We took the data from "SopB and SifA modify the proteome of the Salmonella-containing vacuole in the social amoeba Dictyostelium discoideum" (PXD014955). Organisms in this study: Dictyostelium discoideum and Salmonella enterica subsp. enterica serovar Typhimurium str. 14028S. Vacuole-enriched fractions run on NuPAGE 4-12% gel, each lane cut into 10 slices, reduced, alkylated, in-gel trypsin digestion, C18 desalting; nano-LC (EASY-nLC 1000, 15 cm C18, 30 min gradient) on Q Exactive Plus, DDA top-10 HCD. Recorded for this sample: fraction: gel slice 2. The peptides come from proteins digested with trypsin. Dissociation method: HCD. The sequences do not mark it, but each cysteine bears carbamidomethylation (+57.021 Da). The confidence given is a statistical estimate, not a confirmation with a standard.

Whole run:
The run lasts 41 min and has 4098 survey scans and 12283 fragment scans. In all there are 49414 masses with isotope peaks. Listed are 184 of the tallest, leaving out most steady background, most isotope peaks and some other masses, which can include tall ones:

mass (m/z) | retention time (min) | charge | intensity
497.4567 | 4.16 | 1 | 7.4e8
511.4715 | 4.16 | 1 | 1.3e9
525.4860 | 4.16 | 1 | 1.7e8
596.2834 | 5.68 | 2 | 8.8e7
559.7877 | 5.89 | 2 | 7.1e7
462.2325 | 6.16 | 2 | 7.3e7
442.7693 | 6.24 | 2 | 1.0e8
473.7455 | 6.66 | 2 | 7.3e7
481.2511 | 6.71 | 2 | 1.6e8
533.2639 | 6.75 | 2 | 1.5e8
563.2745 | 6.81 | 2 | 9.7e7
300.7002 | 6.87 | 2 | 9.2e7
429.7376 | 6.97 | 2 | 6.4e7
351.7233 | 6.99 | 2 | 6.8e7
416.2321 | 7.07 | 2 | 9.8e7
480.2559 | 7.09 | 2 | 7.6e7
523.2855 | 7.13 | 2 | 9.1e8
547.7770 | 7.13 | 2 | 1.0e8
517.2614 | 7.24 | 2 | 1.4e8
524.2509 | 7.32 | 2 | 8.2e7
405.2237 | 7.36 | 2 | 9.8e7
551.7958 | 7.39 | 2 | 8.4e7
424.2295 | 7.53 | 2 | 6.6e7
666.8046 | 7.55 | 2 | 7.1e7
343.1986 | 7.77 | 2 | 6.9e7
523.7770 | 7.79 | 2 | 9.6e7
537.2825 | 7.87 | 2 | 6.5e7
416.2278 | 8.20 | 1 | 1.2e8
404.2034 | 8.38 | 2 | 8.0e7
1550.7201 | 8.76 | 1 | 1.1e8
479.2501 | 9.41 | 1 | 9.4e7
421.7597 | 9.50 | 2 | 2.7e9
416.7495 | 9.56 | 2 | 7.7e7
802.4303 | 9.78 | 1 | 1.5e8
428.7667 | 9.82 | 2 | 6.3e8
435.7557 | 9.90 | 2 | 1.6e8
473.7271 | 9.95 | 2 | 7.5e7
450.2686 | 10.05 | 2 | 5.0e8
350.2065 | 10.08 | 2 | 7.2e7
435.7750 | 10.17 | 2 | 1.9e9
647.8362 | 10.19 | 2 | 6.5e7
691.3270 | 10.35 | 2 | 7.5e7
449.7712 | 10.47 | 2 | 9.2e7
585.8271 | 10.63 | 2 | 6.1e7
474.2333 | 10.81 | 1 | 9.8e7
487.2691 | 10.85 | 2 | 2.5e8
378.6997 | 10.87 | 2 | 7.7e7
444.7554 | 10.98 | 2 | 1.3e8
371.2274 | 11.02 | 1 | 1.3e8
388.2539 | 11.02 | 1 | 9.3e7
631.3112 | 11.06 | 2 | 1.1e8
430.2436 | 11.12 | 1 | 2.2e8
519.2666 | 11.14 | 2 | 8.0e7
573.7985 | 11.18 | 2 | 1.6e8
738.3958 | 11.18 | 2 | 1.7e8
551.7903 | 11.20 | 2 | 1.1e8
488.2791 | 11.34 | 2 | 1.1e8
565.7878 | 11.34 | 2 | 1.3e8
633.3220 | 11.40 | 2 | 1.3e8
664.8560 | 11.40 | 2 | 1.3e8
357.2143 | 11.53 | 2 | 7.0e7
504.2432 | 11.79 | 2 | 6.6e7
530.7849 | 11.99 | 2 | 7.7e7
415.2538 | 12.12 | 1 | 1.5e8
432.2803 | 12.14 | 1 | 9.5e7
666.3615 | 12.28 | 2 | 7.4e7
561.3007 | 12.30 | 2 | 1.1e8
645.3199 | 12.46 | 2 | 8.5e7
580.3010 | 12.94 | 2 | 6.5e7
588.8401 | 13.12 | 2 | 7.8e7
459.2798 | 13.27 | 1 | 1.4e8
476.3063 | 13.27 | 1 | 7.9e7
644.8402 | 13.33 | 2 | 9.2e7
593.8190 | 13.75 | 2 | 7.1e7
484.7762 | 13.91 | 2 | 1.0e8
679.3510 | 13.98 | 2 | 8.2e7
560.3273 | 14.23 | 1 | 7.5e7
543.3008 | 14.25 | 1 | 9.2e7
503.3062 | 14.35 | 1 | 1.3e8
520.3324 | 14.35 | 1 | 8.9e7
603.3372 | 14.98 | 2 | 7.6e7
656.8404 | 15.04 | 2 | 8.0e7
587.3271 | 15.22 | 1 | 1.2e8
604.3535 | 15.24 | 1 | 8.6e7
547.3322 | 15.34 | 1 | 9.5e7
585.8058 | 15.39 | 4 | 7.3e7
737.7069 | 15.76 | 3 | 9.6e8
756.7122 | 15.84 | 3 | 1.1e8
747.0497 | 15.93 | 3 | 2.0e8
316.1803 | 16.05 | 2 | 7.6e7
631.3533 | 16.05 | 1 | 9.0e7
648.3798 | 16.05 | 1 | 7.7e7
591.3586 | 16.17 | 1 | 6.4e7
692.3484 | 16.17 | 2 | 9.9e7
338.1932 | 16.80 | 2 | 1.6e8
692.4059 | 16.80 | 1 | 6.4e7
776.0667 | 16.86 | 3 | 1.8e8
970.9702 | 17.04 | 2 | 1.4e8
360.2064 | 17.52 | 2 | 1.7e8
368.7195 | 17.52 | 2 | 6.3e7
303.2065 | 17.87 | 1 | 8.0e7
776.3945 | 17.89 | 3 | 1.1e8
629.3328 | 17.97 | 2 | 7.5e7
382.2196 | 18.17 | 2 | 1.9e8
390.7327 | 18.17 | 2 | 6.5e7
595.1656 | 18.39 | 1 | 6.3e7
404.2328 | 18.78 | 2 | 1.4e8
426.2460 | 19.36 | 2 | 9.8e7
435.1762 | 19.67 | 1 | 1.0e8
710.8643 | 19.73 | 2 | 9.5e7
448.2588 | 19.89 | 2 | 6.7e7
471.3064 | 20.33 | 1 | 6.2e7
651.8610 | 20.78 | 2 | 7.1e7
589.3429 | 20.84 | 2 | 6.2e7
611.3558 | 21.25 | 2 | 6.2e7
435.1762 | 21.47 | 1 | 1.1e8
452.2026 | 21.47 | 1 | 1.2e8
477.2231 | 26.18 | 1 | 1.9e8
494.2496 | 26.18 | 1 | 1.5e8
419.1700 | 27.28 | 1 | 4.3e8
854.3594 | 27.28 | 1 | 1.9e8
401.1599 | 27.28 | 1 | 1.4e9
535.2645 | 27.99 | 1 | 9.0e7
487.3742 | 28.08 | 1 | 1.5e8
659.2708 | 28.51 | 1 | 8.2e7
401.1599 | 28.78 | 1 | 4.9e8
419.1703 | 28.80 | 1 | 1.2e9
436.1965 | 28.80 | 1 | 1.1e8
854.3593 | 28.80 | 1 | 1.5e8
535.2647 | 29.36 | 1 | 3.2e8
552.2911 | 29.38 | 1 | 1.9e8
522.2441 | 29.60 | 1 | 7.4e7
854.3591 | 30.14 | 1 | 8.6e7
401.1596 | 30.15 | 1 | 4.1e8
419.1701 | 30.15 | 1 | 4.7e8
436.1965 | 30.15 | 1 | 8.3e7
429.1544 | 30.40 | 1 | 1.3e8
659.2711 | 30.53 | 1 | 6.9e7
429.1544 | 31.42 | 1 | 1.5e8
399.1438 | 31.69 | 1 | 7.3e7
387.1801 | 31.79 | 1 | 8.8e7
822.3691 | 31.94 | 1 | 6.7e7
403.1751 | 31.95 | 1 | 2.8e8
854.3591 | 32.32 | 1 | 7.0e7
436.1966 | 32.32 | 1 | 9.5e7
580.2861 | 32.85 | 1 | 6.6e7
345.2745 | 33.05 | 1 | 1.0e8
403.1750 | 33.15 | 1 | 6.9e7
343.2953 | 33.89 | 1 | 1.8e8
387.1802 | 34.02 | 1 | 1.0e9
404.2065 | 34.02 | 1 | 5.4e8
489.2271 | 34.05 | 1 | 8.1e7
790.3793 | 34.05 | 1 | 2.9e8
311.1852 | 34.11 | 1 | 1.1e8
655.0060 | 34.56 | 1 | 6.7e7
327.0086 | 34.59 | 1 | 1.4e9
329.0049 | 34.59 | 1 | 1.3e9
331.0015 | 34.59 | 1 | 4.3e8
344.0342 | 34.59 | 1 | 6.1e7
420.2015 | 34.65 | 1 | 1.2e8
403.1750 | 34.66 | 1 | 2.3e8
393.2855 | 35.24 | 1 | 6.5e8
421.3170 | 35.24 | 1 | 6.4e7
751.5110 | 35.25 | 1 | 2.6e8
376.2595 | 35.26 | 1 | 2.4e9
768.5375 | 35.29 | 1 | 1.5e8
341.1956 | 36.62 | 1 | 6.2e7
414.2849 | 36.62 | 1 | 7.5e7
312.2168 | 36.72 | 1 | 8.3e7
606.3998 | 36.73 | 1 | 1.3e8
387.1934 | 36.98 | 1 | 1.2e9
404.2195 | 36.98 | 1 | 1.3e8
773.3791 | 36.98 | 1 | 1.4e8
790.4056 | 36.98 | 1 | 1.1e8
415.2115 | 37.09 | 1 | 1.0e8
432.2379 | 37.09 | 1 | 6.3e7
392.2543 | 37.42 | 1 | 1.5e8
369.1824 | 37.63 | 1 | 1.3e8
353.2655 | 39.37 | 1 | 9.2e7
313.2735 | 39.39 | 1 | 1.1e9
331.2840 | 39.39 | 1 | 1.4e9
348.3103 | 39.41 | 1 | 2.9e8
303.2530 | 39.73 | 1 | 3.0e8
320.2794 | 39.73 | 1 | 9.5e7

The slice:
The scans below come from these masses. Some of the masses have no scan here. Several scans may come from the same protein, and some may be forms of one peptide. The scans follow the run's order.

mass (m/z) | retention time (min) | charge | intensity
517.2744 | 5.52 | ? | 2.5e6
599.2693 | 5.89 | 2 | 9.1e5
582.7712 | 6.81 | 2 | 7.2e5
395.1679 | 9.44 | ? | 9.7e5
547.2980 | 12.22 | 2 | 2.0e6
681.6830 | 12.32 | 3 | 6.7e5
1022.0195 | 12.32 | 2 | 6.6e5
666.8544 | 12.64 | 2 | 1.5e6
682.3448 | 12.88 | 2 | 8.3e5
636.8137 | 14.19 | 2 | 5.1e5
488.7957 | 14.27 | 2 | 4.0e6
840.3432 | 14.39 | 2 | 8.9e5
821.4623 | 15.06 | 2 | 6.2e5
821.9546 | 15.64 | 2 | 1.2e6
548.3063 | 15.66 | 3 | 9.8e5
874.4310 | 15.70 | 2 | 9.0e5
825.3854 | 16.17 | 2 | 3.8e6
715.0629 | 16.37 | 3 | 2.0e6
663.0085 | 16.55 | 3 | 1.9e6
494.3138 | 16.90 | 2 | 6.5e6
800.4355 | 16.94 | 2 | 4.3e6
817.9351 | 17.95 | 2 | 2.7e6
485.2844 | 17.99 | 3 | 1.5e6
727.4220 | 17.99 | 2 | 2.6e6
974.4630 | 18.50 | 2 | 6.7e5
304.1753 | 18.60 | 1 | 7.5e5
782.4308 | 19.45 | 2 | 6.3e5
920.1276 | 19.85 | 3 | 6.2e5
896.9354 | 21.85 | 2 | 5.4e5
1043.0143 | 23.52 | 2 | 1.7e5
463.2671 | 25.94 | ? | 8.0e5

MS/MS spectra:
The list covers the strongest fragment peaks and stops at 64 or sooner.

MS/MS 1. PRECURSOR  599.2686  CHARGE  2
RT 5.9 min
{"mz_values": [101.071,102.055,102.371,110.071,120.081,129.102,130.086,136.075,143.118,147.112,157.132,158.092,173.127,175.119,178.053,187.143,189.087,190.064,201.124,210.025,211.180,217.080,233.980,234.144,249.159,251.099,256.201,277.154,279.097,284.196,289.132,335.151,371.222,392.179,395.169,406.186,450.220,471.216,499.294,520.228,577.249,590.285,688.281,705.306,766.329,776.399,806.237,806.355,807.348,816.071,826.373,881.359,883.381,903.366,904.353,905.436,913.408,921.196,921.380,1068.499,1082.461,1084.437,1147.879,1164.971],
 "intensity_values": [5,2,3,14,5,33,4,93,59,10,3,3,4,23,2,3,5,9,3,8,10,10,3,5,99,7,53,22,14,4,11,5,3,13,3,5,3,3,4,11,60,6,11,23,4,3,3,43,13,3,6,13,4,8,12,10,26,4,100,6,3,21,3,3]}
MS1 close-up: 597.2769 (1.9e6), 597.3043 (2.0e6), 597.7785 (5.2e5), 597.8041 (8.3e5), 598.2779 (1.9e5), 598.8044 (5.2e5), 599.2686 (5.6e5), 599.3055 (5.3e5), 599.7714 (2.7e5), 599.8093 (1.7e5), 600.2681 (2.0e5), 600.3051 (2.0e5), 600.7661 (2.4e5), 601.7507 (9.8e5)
Best match: LYDTQGNACR
Chance of being right: 0.99
Not ruled out: none
Source protein: EGF-like domain-containing protein (DDB_G0272901, Q556M2)
Peak labels:
101.071  Q immonium
136.075  Y immonium
158.092  y1-NH3
175.119  y1
189.087  internal DT-CO
217.080  internal DT
249.159  a2
251.099  internal YD-CO
277.154  b2
279.097  internal YD
289.132  y5(2+)
335.151  y2
392.179  b3
395.169  y7-NH3(2+)
406.186  y3
520.228  y4
577.249  y5
688.281  y6-NH3
705.306  y6
806.355  y7
903.366  y8-H2O
904.353  y8-NH3
921.380  y8
1084.437  y9

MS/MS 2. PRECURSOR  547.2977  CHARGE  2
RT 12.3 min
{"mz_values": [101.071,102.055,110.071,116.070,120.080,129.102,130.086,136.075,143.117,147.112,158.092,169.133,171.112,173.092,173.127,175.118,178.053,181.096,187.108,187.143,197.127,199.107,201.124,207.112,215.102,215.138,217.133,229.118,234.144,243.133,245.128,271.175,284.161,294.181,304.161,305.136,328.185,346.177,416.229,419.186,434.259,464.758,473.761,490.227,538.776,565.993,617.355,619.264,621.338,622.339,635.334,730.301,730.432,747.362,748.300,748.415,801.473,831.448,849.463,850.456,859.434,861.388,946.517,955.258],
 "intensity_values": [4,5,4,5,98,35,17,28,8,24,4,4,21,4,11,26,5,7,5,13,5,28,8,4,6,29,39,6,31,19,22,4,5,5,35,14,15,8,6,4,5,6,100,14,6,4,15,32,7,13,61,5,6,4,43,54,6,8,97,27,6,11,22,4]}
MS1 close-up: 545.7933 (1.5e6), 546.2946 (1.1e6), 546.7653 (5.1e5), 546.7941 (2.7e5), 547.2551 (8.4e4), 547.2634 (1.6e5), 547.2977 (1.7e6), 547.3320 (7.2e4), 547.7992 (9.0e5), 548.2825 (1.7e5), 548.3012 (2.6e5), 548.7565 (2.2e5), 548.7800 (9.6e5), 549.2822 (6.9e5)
Best match: FPTLSNSLSK
Chance of being right: 0.99
Not ruled out: none
Source protein: Probable UDP-glucose:glycoprotein glucosyltransferase A (ggtA, Q8T191)
Peak labels:
120.080  F immonium
129.102  y1-H2O
130.086  y1-NH3
147.112  y1
171.112  internal PT-CO
173.127  internal LS-CO
181.096  internal PT-H2O
187.143  internal TL-CO
197.127  internal TL-H2O
199.107  internal PT
201.124  internal LS
215.138  internal TL
217.133  a2
234.144  y2
245.128  b2
346.177  b3
416.229  y8-H2O(2+)
434.259  y4
464.758  y9-H2O(2+)
473.761  y9(2+)
538.776  parent-NH3(2+)
635.334  y6
747.362  b7
748.415  y7
831.448  y8-H2O
849.463  y8
946.517  y9

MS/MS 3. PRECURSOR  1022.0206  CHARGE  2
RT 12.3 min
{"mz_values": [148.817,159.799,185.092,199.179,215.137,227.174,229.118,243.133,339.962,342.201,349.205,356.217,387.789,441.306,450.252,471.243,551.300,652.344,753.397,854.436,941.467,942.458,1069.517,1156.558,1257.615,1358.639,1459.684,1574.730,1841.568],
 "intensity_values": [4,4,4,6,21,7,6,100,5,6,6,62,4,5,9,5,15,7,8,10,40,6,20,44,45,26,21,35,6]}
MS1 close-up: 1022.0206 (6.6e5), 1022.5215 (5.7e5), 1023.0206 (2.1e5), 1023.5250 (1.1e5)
Best match: LELLDTTTSQSTTTTTTTK
Chance of being right: 0.99
Not ruled out: none
Source protein: Probable UDP-glucose:glycoprotein glucosyltransferase A (ggtA, Q8T191)
Peak labels:
199.179  internal LL-CO
215.137  a2
227.174  internal LL
229.118  internal LD
243.133  b2
342.201  internal LLD
349.205  y3
356.217  b3
450.252  y4
471.243  y9(2+)
551.300  y5
652.344  y6
753.397  y7
854.436  y8
941.467  y9
1069.517  y10
1156.558  y11
1257.615  y12
1358.639  y13
1459.684  y14
1574.730  y15

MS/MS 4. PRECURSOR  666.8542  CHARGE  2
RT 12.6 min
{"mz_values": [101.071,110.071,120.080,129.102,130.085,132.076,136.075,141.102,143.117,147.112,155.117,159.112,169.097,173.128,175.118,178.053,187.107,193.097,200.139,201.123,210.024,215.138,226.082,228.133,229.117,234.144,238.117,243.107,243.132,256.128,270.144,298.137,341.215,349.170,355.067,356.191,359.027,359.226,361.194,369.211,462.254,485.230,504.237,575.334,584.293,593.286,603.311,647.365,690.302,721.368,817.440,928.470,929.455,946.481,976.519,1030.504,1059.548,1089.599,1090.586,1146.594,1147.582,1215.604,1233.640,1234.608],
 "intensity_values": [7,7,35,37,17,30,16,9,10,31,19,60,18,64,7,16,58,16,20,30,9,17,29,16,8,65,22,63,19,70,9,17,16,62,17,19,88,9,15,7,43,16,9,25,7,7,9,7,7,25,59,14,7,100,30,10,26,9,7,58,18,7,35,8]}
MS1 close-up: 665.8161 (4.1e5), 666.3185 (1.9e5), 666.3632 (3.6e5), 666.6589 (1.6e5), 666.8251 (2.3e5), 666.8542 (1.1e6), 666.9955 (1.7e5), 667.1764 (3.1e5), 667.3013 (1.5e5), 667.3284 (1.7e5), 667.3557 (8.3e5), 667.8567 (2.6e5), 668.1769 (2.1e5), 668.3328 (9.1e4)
Best match: VSSIENQLLDSK
Chance of being right: 0.99
Not ruled out: none
Source protein: EGF-like domain-containing protein (DDB_G0272901, Q556M2)
Peak labels:
101.071  Q immonium
129.102  y1-H2O
130.085  y1-NH3
147.112  y1
159.112  a2
169.097  b2-H2O
173.128  internal SI-CO
187.107  b2
201.123  internal SI
215.138  internal IE-CO
229.117  internal LD
234.144  y2
243.107  internal NQ
243.132  internal IE
256.128  b3-H2O
349.170  y3
356.191  internal NQL
369.211  b4-H2O
462.254  y4
485.230  internal IENQ
575.334  y5
817.440  y7
928.470  y8-H2O
929.455  y8-NH3
946.481  y8
1146.594  y10

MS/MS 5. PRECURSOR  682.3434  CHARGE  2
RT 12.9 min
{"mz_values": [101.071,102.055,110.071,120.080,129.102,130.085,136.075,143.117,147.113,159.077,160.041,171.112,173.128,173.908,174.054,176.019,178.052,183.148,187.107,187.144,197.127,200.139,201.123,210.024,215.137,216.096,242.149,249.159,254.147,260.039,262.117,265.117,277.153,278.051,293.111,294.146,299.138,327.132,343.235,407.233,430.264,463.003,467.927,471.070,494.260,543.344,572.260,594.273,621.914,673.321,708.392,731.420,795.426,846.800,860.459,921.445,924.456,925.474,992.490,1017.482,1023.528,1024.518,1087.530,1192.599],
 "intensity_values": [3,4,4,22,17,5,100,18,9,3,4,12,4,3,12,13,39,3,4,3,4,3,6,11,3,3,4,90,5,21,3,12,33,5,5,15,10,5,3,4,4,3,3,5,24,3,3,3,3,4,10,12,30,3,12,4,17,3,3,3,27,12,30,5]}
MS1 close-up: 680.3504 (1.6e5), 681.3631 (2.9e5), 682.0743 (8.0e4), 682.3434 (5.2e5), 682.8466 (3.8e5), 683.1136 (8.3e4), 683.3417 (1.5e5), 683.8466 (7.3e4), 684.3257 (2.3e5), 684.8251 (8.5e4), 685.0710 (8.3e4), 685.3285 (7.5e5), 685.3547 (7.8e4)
Best match: IYYESTISLM(ox)K
Chance of being right: 0.99
Not ruled out: none
Source protein: Probable UDP-glucose:glycoprotein glucosyltransferase A (ggtA, Q8T191)
Peak labels:
102.055  E immonium
129.102  y1-H2O
130.085  y1-NH3
136.075  Y immonium
147.113  y1
173.128  internal IS-CO
187.144  internal TI-CO
197.127  internal TI-H2O
201.123  internal IS
215.137  internal TI
249.159  a2
265.117  internal YE-CO
277.153  b2
293.111  internal YE
294.146  y2
299.138  internal YY-CO
327.132  internal YY
343.235  y3-CH4SO
407.233  y3
430.264  y4-CH4SO
494.260  y4
543.344  y5-CH4SO
708.392  y6
795.426  y7
924.456  y8
1023.528  y9-CH4SO
1087.530  y9

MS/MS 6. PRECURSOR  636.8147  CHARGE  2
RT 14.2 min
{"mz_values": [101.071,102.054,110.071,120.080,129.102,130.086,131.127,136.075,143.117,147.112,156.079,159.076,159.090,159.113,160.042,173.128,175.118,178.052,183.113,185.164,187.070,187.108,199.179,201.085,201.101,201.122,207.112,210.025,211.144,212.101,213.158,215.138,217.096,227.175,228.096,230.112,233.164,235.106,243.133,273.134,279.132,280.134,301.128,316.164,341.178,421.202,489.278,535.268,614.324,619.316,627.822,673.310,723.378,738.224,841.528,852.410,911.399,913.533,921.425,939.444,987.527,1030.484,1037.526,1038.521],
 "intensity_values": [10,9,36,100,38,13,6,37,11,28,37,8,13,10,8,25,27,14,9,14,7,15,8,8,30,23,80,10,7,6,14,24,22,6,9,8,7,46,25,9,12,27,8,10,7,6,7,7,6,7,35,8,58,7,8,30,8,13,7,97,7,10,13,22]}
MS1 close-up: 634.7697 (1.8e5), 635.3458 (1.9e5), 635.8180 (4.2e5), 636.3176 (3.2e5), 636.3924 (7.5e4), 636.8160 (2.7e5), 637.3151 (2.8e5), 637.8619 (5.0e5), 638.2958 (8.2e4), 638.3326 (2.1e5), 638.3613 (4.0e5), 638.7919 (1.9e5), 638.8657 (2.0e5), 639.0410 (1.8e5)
Best match: FSVSESFSGGIR
Chance of being right: 0.99
Not ruled out: none
Source protein: EGF-like domain-containing protein (DDB_G0272901, Q556M2)
Peak labels:
102.054  E immonium
120.080  F immonium
159.113  internal SV-CO
175.118  y1
187.108  internal SV
207.112  a2
217.096  b2-H2O
235.106  b2
316.164  b3-H2O
421.202  b4
489.278  y5
619.316  y6-NH3
723.378  y7
852.410  y8
921.425  y9-H2O
939.444  y9
1038.521  y10

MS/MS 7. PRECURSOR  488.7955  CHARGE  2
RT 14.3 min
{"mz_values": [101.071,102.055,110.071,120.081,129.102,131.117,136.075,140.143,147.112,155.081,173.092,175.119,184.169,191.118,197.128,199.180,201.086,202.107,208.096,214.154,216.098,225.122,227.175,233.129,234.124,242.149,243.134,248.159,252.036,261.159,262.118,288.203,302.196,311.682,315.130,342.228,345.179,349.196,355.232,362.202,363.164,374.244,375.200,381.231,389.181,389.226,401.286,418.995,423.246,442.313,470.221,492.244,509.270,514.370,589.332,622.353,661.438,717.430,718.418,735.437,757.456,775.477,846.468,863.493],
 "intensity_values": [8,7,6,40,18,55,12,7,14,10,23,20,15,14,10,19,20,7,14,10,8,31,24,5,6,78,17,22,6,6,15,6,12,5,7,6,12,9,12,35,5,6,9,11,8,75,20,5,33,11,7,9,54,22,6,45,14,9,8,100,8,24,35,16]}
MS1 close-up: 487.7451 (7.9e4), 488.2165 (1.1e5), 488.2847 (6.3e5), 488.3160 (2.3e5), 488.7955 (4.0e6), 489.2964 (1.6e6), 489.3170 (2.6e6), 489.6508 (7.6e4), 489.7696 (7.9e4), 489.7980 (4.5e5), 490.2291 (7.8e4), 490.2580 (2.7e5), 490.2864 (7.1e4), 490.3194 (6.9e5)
Best match: IQLLFNTK
Chance of being right: 0.99
Not ruled out: none
Source protein: Probable UDP-glucose:glycoprotein glucosyltransferase A (ggtA, Q8T191)
Peak labels:
101.071  Q immonium
120.081  F immonium
129.102  y1-H2O
147.112  y1
199.180  internal LL-CO
214.154  a2
216.098  internal NT
225.122  b2-NH3
227.175  internal LL
234.124  internal FN-CO
242.149  b2
248.159  y2
261.159  internal LF
262.118  internal FN
311.682  y5(2+)
345.179  y3-NH3
355.232  b3
362.202  y3
363.164  internal FNT
374.244  internal LLF
375.200  internal LFN
423.246  y7-H2O(2+)
492.244  y4-NH3
509.270  y4
622.353  y5
717.430  y6-H2O
735.437  y6
846.468  y7-NH3
863.493  y7

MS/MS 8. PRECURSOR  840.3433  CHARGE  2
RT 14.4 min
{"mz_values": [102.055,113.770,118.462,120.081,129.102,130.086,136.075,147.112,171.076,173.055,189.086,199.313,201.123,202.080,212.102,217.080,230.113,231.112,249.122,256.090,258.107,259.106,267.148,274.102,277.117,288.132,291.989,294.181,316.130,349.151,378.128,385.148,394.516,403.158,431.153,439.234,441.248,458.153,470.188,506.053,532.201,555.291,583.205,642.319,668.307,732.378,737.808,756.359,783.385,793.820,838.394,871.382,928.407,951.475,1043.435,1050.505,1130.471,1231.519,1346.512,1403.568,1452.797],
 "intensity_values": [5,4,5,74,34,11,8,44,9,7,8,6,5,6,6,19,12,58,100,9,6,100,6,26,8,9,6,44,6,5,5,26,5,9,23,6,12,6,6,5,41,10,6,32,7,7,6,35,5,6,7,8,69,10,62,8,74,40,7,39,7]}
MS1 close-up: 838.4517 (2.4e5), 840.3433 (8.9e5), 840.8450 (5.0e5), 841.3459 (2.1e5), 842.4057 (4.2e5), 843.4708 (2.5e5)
Best match: EFGDTSDGDNSNFFK
Chance of being right: 0.99
Not ruled out: none
Source protein: EGF-like domain-containing protein (DDB_G0272901, Q556M2)
Peak labels:
102.055  a1
120.081  F immonium
129.102  y1-H2O
130.086  y1-NH3
147.112  y1
171.076  internal TS-H2O
173.055  internal GD
189.086  internal TS
202.080  internal NS
217.080  internal DT
249.122  a2
256.090  internal GDT-H2O
259.106  b2-H2O
274.102  internal GDT
277.117  b2
294.181  y2
316.130  b3-H2O
349.151  internal SNF
431.153  b4-H2O
441.248  y3
532.201  b5-H2O
555.291  y4
642.319  y5
756.359  y6
871.382  y7
928.407  y8
1043.435  y9
1130.471  y10
1231.519  y11
1403.568  y13

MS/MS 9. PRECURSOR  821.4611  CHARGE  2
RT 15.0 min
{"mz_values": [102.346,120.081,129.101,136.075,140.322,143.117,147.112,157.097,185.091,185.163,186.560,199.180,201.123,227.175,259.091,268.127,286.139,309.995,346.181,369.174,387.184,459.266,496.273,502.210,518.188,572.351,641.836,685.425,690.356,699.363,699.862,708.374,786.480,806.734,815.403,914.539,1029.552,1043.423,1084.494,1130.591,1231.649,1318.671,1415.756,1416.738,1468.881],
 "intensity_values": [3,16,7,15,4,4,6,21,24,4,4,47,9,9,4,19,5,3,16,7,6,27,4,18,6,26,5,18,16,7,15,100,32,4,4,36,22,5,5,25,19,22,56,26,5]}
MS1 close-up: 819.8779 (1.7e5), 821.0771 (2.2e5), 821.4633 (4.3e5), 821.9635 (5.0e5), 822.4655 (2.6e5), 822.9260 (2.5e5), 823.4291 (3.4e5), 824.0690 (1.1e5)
Best match: IIPSTTDQTLLLNGR
Chance of being right: 0.99
Not ruled out: none
Source protein: Probable UDP-glucose:glycoprotein glucosyltransferase A (ggtA, Q8T191)
Peak labels:
157.097  internal PS-CO
185.091  internal PS
199.180  a2
227.175  b2
268.127  internal PST-H2O
286.139  internal PST
346.181  y3
387.184  internal PSTT
459.266  y4
502.210  internal PSTTD
572.351  y5
685.425  y6
699.363  y13-H2O(2+)
699.862  y13-NH3(2+)
708.374  y13(2+)
786.480  y7
914.539  y8
1029.552  y9
1231.649  y11
1318.671  y12
1415.756  y13

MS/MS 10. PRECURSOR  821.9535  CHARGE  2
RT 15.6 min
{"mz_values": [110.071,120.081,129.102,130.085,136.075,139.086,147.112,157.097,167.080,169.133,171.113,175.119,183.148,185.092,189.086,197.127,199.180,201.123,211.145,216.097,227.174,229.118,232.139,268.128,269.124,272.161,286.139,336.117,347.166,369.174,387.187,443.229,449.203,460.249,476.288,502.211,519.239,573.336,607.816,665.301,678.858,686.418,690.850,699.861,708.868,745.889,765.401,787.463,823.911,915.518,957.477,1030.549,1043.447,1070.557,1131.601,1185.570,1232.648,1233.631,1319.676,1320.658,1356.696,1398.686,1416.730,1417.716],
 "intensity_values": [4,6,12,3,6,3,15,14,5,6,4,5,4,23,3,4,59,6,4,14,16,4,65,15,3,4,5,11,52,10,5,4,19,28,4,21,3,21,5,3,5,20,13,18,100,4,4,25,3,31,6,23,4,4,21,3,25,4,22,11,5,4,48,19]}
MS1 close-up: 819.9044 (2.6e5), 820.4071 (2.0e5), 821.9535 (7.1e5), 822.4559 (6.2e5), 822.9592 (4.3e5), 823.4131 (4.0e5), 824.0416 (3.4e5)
Compared with scan 9, this peptide measures about 0.98 Da heavier. Shared peaks include scan 9's b2. Shifted by that mass: that scan's y3 to 347.166, y4 to 460.249, y5 to 573.336, y6 to 686.418, y7 to 787.463.
Best match: IIPSTTDQTLLLN(deam)GR
Chance of being right: 0.99
Not ruled out: none
Source protein: Probable UDP-glucose:glycoprotein glucosyltransferase A (ggtA, Q8T191)
Peak labels:
157.097  internal PS-CO
167.080  internal PS-H2O
175.119  y1
183.148  internal IP-CO
185.092  internal PS
189.086  internal ST
199.180  a2
201.123  internal LN(deam)-CO
211.145  internal IP
227.174  b2
229.118  internal LN(deam)
232.139  y2
268.128  internal PST-H2O
286.139  internal PST
347.166  y3
387.187  internal PSTT
443.229  y4-NH3
460.249  y4
502.211  internal PSTTD
573.336  y5
607.816  y11-H2O(2+)
686.418  y6
699.861  y13-H2O(2+)
708.868  y13(2+)
765.401  y14(2+)
787.463  y7
915.518  y8
957.477  b9
1030.549  y9
1070.557  b10
1131.601  y10
1232.648  y11
1319.676  y12
1416.730  y13

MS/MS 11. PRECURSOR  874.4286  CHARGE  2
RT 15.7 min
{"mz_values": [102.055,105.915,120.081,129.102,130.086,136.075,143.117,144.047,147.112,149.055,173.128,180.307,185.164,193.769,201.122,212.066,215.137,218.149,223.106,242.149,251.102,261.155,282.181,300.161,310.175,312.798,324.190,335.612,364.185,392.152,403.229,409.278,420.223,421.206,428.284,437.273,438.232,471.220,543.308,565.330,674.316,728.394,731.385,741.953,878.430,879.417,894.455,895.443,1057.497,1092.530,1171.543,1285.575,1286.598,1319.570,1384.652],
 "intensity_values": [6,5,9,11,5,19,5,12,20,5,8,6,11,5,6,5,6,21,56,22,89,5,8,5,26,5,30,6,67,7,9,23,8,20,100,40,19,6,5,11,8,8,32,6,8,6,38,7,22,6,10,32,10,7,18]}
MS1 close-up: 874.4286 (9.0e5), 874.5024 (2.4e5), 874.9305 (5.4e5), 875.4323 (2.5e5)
Best match: SYLVNNYYSTDPLAK
Chance of being right: 0.99
Not ruled out: none
Source protein: EGF-like domain-containing protein (DDB_G0272901, Q556M2)
Peak labels:
129.102  y1-H2O
130.086  y1-NH3
136.075  Y immonium
147.112  y1
201.122  y2-NH3
218.149  y2
223.106  a2
251.102  b2
282.181  internal PLA
364.185  b3
392.152  internal NNY
428.284  y4
543.308  y5
674.316  b6-NH3
731.385  y7
894.455  y8
1057.497  y9
1171.543  y10
1285.575  y11
1384.652  y12

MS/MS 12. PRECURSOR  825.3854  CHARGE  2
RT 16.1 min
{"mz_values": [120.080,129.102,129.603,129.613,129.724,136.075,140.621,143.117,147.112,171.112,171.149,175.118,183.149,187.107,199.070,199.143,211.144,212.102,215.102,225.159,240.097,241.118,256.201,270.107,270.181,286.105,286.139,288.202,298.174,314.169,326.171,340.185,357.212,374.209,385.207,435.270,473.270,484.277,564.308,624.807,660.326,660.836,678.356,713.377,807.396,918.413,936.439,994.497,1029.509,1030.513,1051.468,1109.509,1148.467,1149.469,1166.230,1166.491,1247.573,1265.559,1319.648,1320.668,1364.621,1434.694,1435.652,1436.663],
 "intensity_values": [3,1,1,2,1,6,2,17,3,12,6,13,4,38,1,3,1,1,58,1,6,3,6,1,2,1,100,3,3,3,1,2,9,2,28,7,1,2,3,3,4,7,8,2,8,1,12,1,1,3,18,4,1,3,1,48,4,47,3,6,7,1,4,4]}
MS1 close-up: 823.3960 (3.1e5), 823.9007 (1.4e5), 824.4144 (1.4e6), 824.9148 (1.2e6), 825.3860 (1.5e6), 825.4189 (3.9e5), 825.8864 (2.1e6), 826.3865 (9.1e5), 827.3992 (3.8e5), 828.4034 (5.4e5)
Best match: DVAVVDDEENEFIR
Chance of being right: 0.99
Not ruled out: none
Source protein: Probable UDP-glucose:glycoprotein glucosyltransferase A (ggtA, Q8T191)
Peak labels:
120.080  F immonium
143.117  internal VA-CO
171.112  internal VA
171.149  internal VV-CO
175.118  y1
187.107  a2
199.143  internal VV
215.102  b2
270.181  internal VAV
286.139  b3
288.202  y2
314.169  internal VVD
357.212  a4
385.207  b4
435.270  y3
484.277  b5
564.308  y4
678.356  y5
807.396  y6
936.439  y7
1051.468  y8
1149.469  y9-NH3
1166.491  y9
1265.559  y10
1364.621  y11
1435.652  y12
1436.663  y12 M+1

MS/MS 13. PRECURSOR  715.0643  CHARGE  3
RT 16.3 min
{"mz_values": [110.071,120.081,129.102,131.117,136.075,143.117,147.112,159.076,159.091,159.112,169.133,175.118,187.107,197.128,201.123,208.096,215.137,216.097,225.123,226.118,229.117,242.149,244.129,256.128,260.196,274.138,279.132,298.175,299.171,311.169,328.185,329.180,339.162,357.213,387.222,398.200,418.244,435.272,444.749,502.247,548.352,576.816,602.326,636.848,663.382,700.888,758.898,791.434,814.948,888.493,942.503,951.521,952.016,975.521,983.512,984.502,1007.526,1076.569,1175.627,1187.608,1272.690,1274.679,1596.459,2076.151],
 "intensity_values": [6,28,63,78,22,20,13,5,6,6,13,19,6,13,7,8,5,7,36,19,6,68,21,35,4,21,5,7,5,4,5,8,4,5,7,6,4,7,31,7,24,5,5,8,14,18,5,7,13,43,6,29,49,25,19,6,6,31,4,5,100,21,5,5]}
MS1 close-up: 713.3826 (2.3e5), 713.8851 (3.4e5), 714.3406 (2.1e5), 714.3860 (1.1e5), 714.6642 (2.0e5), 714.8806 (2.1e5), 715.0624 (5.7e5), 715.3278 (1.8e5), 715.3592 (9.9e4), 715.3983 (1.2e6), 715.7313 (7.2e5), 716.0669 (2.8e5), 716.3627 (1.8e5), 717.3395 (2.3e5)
Best match: LQSSVLDKPVTSPQDIFIR
Chance of being right: 0.99
Not ruled out: none
Source protein: Probable UDP-glucose:glycoprotein glucosyltransferase A (ggtA, Q8T191)
Peak labels:
120.081  F immonium
159.112  internal SV-CO
169.133  internal PV-CO
175.118  y1
187.107  internal SV
197.128  internal PV
201.123  internal VT
216.097  internal QS
225.123  b2-NH3
226.118  internal PQ
229.117  internal LD
242.149  b2
244.129  internal DK
256.128  internal SSV-H2O
274.138  internal SSV
298.175  internal PVT
311.169  b3-H2O
328.185  internal VLD
329.180  b3
357.213  internal LDK
387.222  y6-H2O(2+)
398.200  b4-H2O
418.244  y3-NH3
435.272  y3
444.749  y7(2+)
548.352  y4
636.848  y11(2+)
663.382  y5
700.888  y12(2+)
791.434  y6
814.948  y14(2+)
888.493  y7
942.503  y17-H2O(2+)
951.521  y17(2+)
952.016  y17(2+) M+1
975.521  y8
1076.569  y9
1175.627  y10
1272.690  y11

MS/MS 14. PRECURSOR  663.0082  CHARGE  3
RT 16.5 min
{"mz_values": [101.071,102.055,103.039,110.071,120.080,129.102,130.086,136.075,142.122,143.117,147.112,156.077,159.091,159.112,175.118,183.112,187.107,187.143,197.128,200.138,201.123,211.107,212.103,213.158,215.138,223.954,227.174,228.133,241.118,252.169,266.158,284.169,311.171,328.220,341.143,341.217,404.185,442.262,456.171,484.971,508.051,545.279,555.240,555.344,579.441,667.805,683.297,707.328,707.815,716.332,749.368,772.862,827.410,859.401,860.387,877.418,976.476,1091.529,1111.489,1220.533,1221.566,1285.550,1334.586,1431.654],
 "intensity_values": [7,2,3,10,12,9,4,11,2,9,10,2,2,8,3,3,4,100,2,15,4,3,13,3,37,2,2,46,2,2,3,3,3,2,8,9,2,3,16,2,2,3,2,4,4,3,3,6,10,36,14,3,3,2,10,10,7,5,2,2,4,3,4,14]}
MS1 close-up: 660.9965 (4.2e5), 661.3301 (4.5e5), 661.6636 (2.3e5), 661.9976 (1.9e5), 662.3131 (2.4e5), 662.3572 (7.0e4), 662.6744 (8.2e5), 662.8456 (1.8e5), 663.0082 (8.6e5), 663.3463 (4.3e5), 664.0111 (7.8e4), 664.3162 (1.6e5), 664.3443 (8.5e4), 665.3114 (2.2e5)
Best match: TIINIPNEDVQGFNFHK picked at isotope +1
Chance of being right: 0.99
Not ruled out: none
Source protein: Probable UDP-glucose:glycoprotein glucosyltransferase A (ggtA, Q8T191)
Peak labels:
101.071  Q immonium
102.055  E immonium
110.071  H immonium
120.080  F immonium
129.102  y1-H2O
130.086  y1-NH3
147.112  y1
187.143  a2
197.128  b2-H2O
200.138  internal IN-CO
212.103  internal PN
215.138  b2
227.174  internal II
228.133  internal IN
266.158  y2-H2O
284.169  y2
328.220  b3
341.143  internal PNE
341.217  internal IIN
442.262  b4
456.171  internal PNED
545.279  y4
555.240  internal PNEDV
555.344  b5
667.805  y11(2+)
683.297  internal PNEDVQ
707.328  y12-H2O(2+)
707.815  y12-NH3(2+)
716.332  y12(2+)
749.368  y6
860.387  y7-NH3
877.418  y7
1091.529  y9
1334.586  y11
1431.654  y12

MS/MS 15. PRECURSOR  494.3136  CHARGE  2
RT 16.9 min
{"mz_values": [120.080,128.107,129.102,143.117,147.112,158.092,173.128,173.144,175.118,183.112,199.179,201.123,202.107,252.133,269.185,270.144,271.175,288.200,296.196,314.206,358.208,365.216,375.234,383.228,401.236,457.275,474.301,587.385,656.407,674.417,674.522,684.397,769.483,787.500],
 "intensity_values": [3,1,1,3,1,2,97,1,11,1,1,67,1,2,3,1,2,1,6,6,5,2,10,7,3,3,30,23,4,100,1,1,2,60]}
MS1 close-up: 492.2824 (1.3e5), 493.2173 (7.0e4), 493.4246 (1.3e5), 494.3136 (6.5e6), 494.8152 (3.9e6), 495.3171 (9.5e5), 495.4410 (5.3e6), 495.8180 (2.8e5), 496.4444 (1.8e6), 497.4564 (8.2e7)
Best match: SLISIVSLR
Chance of being right: 0.85
Not ruled out: SLISLVSLR (confidence 0.10)
The I/L forms fit the peaks equally well.
Source protein: EGF-like domain-containing protein (DDB_G0272901, Q556M2)
Peak labels, taking the likeliest candidate:
158.092  y1-NH3
173.128  a2
175.118  y1
183.112  b2-H2O
201.123  b2
271.175  y2-NH3
288.200  y2
296.196  b3-H2O
314.206  b3
358.208  y3-NH3
375.234  y3
383.228  b4-H2O
401.236  b4
457.275  y4-NH3
474.301  y4
587.385  y5
656.407  y6-H2O
674.417  y6
769.483  y7-H2O
787.500  y7

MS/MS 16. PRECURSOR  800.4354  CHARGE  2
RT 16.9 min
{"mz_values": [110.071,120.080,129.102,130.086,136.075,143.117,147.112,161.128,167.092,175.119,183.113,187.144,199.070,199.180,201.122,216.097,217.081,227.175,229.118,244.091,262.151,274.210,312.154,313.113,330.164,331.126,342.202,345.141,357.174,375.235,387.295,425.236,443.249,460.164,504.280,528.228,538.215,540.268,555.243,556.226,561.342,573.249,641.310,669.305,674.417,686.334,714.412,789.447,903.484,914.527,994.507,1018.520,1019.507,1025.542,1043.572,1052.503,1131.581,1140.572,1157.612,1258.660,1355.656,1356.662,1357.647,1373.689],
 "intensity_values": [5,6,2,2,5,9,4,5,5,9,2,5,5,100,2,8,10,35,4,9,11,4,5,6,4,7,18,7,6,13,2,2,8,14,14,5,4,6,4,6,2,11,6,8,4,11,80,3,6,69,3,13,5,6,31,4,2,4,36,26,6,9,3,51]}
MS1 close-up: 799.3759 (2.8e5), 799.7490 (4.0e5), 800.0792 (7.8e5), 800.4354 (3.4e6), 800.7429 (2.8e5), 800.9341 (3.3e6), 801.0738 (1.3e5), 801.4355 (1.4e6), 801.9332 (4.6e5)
Best match: LIDTNELSPIELSR
Chance of being right: 0.99
Not ruled out: none
Source protein: Probable UDP-glucose:glycoprotein glucosyltransferase A (ggtA, Q8T191)
Peak labels:
175.119  y1
183.113  internal LS-H2O
199.070  internal DT-H2O
199.180  a2
201.122  internal LS
216.097  internal TN
217.081  internal DT
227.175  b2
229.118  internal ID
244.091  internal NE
262.151  y2
312.154  internal IDT-H2O
313.113  internal DTN-H2O
330.164  internal IDT
331.126  internal DTN
342.202  b3
345.141  internal TNE
357.174  internal NEL
375.235  y3
425.236  b4-H2O
443.249  b4
460.164  internal DTNE
504.280  y4
540.268  b5-NH3
669.305  b6-NH3
686.334  b6
714.412  y6
914.527  y8
1043.572  y9
1157.612  y10
1258.660  y11
1356.662  y12-NH3
1373.689  y12

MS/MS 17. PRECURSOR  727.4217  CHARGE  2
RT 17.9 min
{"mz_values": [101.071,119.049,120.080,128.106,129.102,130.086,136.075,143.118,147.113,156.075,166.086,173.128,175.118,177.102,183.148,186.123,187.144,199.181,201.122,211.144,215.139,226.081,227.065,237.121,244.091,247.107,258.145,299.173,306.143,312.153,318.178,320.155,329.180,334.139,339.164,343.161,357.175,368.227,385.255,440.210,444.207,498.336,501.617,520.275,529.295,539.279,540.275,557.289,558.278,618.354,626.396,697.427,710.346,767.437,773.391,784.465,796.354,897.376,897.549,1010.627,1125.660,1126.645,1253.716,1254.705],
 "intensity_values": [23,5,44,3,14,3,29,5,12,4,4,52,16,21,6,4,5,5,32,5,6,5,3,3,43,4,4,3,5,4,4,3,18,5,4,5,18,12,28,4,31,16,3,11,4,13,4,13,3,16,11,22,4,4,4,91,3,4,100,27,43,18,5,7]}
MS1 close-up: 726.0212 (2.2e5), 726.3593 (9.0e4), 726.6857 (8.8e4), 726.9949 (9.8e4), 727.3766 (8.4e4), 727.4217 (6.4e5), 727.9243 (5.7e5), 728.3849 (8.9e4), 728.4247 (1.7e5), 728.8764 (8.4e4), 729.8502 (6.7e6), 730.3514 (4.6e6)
Best match: TVQDIISAQLPIR
Chance of being right: 0.99
Not ruled out: none
Source protein: Probable UDP-glucose:glycoprotein glucosyltransferase A (ggtA, Q8T191)
Peak labels:
101.071  Q immonium
173.128  a2
175.118  y1
183.148  internal LP-CO
201.122  b2
211.144  internal LP
244.091  internal QD
312.153  b3-NH3
329.180  b3
343.161  internal VQD
357.175  internal QDI
368.227  y3-NH3
385.255  y3
444.207  b4
498.336  y4
529.295  a5
539.279  b5-H2O
557.289  b5
618.354  y11-H2O(2+)
626.396  y5
697.427  y6
767.437  y7-NH3
784.465  y7
897.549  y8
1010.627  y9
1125.660  y10
1253.716  y11

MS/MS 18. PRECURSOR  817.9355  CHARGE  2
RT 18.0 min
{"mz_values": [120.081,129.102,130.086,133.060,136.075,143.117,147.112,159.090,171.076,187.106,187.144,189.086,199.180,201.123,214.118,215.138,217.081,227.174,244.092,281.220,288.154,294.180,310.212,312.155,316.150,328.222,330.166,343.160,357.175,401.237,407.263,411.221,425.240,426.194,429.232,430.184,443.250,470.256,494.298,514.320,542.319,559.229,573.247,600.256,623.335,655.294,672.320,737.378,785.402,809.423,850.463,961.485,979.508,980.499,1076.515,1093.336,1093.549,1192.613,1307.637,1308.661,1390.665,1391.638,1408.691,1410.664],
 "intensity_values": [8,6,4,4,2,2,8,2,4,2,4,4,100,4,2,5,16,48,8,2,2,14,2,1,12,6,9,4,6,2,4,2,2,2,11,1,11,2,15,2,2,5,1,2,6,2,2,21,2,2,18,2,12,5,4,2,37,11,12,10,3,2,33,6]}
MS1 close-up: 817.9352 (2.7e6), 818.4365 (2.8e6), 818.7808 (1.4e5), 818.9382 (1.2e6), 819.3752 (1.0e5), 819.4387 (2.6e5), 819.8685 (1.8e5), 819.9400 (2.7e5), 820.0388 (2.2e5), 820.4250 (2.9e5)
Best match: IITDVNEINESLFK
Chance of being right: 0.99
Not ruled out: none
Source protein: Probable UDP-glucose:glycoprotein glucosyltransferase A (ggtA, Q8T191)
Peak labels:
120.081  F immonium
129.102  y1-H2O
130.086  y1-NH3
147.112  y1
187.144  internal IT-CO
189.086  internal TD-CO
199.180  a2
201.123  internal SL
214.118  internal VN
215.138  internal IT
217.081  internal TD
227.174  b2
244.092  internal NE
294.180  y2
310.212  b3-H2O
312.155  internal ITD-H2O
316.150  internal TDV
328.222  b3
330.166  internal ITD
343.160  internal VNE
357.175  internal NEI
407.263  y3
425.240  b4-H2O
429.232  internal ITDV
443.250  b4
494.298  y4
514.320  a5
542.319  b5
623.335  y5
737.378  y6
785.402  b7
809.423  parent-NH3(2+)
850.463  y7
979.508  y8
1076.515  y9-NH3
1093.549  y9
1192.613  y10
1307.637  y11
1408.691  y12

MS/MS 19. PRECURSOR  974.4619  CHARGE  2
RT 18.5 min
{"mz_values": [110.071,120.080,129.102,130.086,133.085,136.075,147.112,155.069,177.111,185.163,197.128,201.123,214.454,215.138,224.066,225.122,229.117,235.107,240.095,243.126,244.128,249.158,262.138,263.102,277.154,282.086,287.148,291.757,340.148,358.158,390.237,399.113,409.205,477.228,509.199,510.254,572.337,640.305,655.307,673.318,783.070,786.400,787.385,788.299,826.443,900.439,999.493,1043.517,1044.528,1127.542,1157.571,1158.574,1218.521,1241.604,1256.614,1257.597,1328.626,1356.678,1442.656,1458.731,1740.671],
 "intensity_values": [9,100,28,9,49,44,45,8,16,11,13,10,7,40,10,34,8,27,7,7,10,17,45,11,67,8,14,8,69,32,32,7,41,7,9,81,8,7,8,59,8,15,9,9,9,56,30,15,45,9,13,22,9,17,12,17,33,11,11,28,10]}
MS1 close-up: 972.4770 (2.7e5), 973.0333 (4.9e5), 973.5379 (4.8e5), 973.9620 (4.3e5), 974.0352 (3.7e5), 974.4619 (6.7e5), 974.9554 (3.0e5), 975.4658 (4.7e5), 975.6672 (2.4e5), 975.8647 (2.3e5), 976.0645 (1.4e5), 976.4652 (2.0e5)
Best match: ELDFNSNQVNLYTFDK picked at isotope +1
Chance of being right: 0.99
Not ruled out: none
Source protein: EGF-like domain-containing protein (DDB_G0272901, Q556M2)
Peak labels:
120.080  F immonium
129.102  y1-H2O
130.086  y1-NH3
136.075  Y immonium
147.112  y1
201.123  internal LD-CO
215.138  a2
225.122  b2-H2O
229.117  internal LD
235.107  internal DF-CO
244.128  y2-H2O
249.158  internal LY-CO
262.138  y2
263.102  internal DF
277.154  internal LY
340.148  b3-H2O
358.158  b3
409.205  y3
510.254  y4
655.307  y5-H2O
673.318  y5
786.400  y6
900.439  y7
1241.604  y10
1328.626  y11

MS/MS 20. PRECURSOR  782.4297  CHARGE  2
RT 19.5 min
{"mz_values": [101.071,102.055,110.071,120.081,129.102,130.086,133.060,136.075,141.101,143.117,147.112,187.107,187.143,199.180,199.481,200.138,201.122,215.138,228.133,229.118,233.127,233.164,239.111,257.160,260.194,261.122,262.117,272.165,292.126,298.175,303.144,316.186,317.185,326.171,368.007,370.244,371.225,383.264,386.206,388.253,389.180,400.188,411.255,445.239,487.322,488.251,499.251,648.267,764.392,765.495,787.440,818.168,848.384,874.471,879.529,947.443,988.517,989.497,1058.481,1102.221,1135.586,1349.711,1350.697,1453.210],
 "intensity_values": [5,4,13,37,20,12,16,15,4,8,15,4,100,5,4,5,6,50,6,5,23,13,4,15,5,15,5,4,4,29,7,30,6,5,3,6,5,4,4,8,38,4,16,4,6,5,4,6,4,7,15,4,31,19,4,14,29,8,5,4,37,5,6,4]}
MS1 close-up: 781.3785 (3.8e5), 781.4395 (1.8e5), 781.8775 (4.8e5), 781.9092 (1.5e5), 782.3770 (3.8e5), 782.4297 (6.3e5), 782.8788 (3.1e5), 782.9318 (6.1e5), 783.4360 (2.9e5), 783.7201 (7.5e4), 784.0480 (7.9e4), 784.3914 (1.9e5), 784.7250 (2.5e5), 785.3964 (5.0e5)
Best match: TITLFNSGGWVQIK
Chance of being right: 0.99
Not ruled out: none
Source protein: Probable UDP-glucose:glycoprotein glucosyltransferase A (ggtA, Q8T191)
Peak labels:
101.071  Q immonium
120.081  F immonium
129.102  y1-H2O
130.086  y1-NH3
147.112  y1
187.143  a2
200.138  internal VQ-CO
215.138  b2
228.133  internal VQ
260.194  y2
262.117  internal FN
298.175  b3-H2O
316.186  b3
370.244  y3-H2O
371.225  y3-NH3
388.253  y3
411.255  b4-H2O
487.322  y4
787.440  y7
874.471  y8
988.517  y9
1135.586  y10
1349.711  y12

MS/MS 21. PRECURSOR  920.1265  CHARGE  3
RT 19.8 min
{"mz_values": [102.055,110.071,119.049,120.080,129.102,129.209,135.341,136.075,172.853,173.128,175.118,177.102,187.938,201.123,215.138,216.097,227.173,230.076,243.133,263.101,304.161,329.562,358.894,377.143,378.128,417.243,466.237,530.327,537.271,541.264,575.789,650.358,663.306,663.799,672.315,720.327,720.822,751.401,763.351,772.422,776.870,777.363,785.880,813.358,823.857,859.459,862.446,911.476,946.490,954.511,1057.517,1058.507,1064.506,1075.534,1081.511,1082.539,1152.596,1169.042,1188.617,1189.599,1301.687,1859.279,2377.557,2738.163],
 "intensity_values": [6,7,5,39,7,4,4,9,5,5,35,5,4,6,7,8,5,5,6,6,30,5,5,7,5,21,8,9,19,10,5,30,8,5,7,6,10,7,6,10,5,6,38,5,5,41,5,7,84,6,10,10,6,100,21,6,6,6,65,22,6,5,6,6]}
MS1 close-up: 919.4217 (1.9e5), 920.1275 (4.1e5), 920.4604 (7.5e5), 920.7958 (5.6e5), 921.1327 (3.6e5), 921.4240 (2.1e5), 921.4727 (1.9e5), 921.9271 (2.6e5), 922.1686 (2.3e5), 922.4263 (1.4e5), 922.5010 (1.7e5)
Best match: SLQHALTNTDFDNLLESSNQLIER
Chance of being right: 0.99
Not ruled out: none
Source protein: Probable UDP-glucose:glycoprotein glucosyltransferase A (ggtA, Q8T191)
Peak labels:
102.055  E immonium
110.071  H immonium
120.080  F immonium
173.128  a2
175.118  y1
201.123  b2
215.138  internal LT
216.097  internal TN
227.173  internal LL
230.076  internal DN
243.133  internal LE
263.101  internal DF
304.161  y2
377.143  internal FDN
378.128  internal DFD
417.243  y3
466.237  b4
530.327  y4
537.271  b5
541.264  b10(2+)
650.358  b6
663.306  b12-H2O(2+)
663.799  b12-NH3(2+)
672.315  b12(2+)
720.327  b13-H2O(2+)
720.822  b13-NH3(2+)
751.401  b7
772.422  y6
776.870  b14-H2O(2+)
777.363  b14-NH3(2+)
785.880  b14(2+)
859.459  y7
946.490  y8
1057.517  y9-H2O
1058.507  y9-NH3
1064.506  b10-NH3
1075.534  y9
1081.511  b10
1188.617  y10
1301.687  y11

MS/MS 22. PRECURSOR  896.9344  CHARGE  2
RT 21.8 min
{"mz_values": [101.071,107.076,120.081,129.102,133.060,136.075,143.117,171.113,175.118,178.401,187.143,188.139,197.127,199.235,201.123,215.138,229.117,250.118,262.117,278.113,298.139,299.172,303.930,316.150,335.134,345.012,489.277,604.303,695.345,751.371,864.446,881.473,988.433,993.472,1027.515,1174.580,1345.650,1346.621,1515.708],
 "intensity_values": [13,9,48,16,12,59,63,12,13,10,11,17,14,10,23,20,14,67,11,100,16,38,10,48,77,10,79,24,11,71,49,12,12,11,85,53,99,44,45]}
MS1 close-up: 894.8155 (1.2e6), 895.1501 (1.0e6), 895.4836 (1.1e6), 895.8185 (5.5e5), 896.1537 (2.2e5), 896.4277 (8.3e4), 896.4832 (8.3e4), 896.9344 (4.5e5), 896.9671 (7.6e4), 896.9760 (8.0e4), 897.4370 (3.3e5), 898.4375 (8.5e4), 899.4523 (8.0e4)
Best match: NYGLGNFYIFDSLNR
Chance of being right: 0.99
Not ruled out: none
Source protein: EGF-like domain-containing protein (DDB_G0272901, Q556M2)
Peak labels:
120.081  F immonium
136.075  Y immonium
143.117  internal GL-CO
171.113  internal GL
175.118  y1
201.123  internal SL
250.118  a2
262.117  internal NF
278.113  b2
298.139  internal DSL-H2O
316.150  internal DSL
335.134  b3
489.277  y4
604.303  y5
751.371  y6
864.446  y7
1027.515  y8
1174.580  y9
1345.650  y11

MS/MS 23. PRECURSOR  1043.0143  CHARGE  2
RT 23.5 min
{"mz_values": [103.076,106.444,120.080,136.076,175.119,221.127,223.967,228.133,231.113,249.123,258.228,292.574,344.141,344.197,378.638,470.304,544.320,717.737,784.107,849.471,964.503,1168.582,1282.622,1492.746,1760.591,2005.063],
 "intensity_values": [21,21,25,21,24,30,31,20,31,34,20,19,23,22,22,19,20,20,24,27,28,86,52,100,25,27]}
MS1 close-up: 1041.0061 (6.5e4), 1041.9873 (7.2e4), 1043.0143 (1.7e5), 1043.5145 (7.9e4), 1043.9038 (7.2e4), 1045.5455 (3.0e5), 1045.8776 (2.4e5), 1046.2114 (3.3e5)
Best match: FTIDDPINGFDYADIIVR picked at isotope +1
Chance of being right: 0.85
Not ruled out: FTIDDPIN(deam)GFDYADIIVR (confidence 0.05)
A deamidated peptide is hard to tell from a heavier isotope of the unmodified one.
Source protein: EGF-like domain-containing protein (DDB_G0272901, Q556M2)
Peak labels, taking the likeliest candidate:
120.080  F immonium
136.076  Y immonium
175.119  y1
221.127  a2
228.133  internal IN
231.113  b2-H2O
249.123  b2
344.141  internal IDD
344.197  b3-H2O
849.471  y7
964.503  y8
1168.582  y10
1282.622  y11
1492.746  y13

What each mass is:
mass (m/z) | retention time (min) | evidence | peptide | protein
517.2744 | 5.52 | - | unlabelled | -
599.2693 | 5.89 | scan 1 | LYDTQGNACR | EGF-like domain-containing protein (Q556M2)
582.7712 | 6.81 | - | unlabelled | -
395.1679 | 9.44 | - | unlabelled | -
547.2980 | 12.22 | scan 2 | FPTLSNSLSK | ggtA
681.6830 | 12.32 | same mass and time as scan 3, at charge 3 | LELLDTTTSQSTTTTTTTK | ggtA
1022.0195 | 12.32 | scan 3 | LELLDTTTSQSTTTTTTTK | ggtA
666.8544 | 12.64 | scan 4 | VSSIENQLLDSK | EGF-like domain-containing protein (Q556M2)
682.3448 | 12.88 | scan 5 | IYYESTISLM(ox)K | ggtA
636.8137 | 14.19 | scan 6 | FSVSESFSGGIR | EGF-like domain-containing protein (Q556M2)
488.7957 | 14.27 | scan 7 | IQLLFNTK | ggtA
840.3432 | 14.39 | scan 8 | EFGDTSDGDNSNFFK | EGF-like domain-containing protein (Q556M2)
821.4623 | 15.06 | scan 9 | IIPSTTDQTLLLNGR | ggtA
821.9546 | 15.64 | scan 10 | IIPSTTDQTLLLN(deam)GR | ggtA
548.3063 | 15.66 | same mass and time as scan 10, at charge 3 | IIPSTTDQTLLLN(deam)GR | ggtA
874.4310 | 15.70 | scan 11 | SYLVNNYYSTDPLAK | EGF-like domain-containing protein (Q556M2)
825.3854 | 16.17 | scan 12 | DVAVVDDEENEFIR | ggtA
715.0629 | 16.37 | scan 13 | LQSSVLDKPVTSPQDIFIR | ggtA
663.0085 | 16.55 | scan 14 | TIINIPNEDVQGFNFHK picked at isotope +1 | ggtA
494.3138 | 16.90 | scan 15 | SLISIVSLR | EGF-like domain-containing protein (Q556M2)
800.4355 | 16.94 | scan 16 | LIDTNELSPIELSR | ggtA
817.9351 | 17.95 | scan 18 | IITDVNEINESLFK | ggtA
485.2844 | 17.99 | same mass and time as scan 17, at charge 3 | TVQDIISAQLPIR | ggtA
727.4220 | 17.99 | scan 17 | TVQDIISAQLPIR | ggtA
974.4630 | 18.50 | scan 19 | ELDFNSNQVNLYTFDK picked at isotope +1 | EGF-like domain-containing protein (Q556M2)
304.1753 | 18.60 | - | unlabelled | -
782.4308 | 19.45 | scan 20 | TITLFNSGGWVQIK | ggtA
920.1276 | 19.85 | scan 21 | SLQHALTNTDFDNLLESSNQLIER | ggtA
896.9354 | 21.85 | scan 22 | NYGLGNFYIFDSLNR | EGF-like domain-containing protein (Q556M2)
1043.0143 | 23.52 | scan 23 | FTIDDPINGFDYADIIVR picked at isotope +1 | EGF-like domain-containing protein (Q556M2)
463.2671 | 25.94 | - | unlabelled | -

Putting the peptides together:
- Scans 1, 4, 6, 8, 11, 15, 19, 22 and 23: 9 peptides of EGF-like domain-containing protein (DDB_G0272901, Q556M2). These scans cover residues 514-528, 531-545, 694-711, 760-781, 1135-1159, 1257-1271 and 1293-1304 of its 1408 residues.
- Scans 2, 3, 5, 7, 9, 10, 12, 13, 14, 16, 17, 18, 20 and 21: 13 peptides of Probable UDP-glucose:glycoprotein glucosyltransferase A (ggtA, Q8T191). These scans cover residues 86-96, 150-163, 166-193, 300-316, 378-387, 404-432, 454-466, 504-522, 560-567 and 654-696 of its 1681 residues.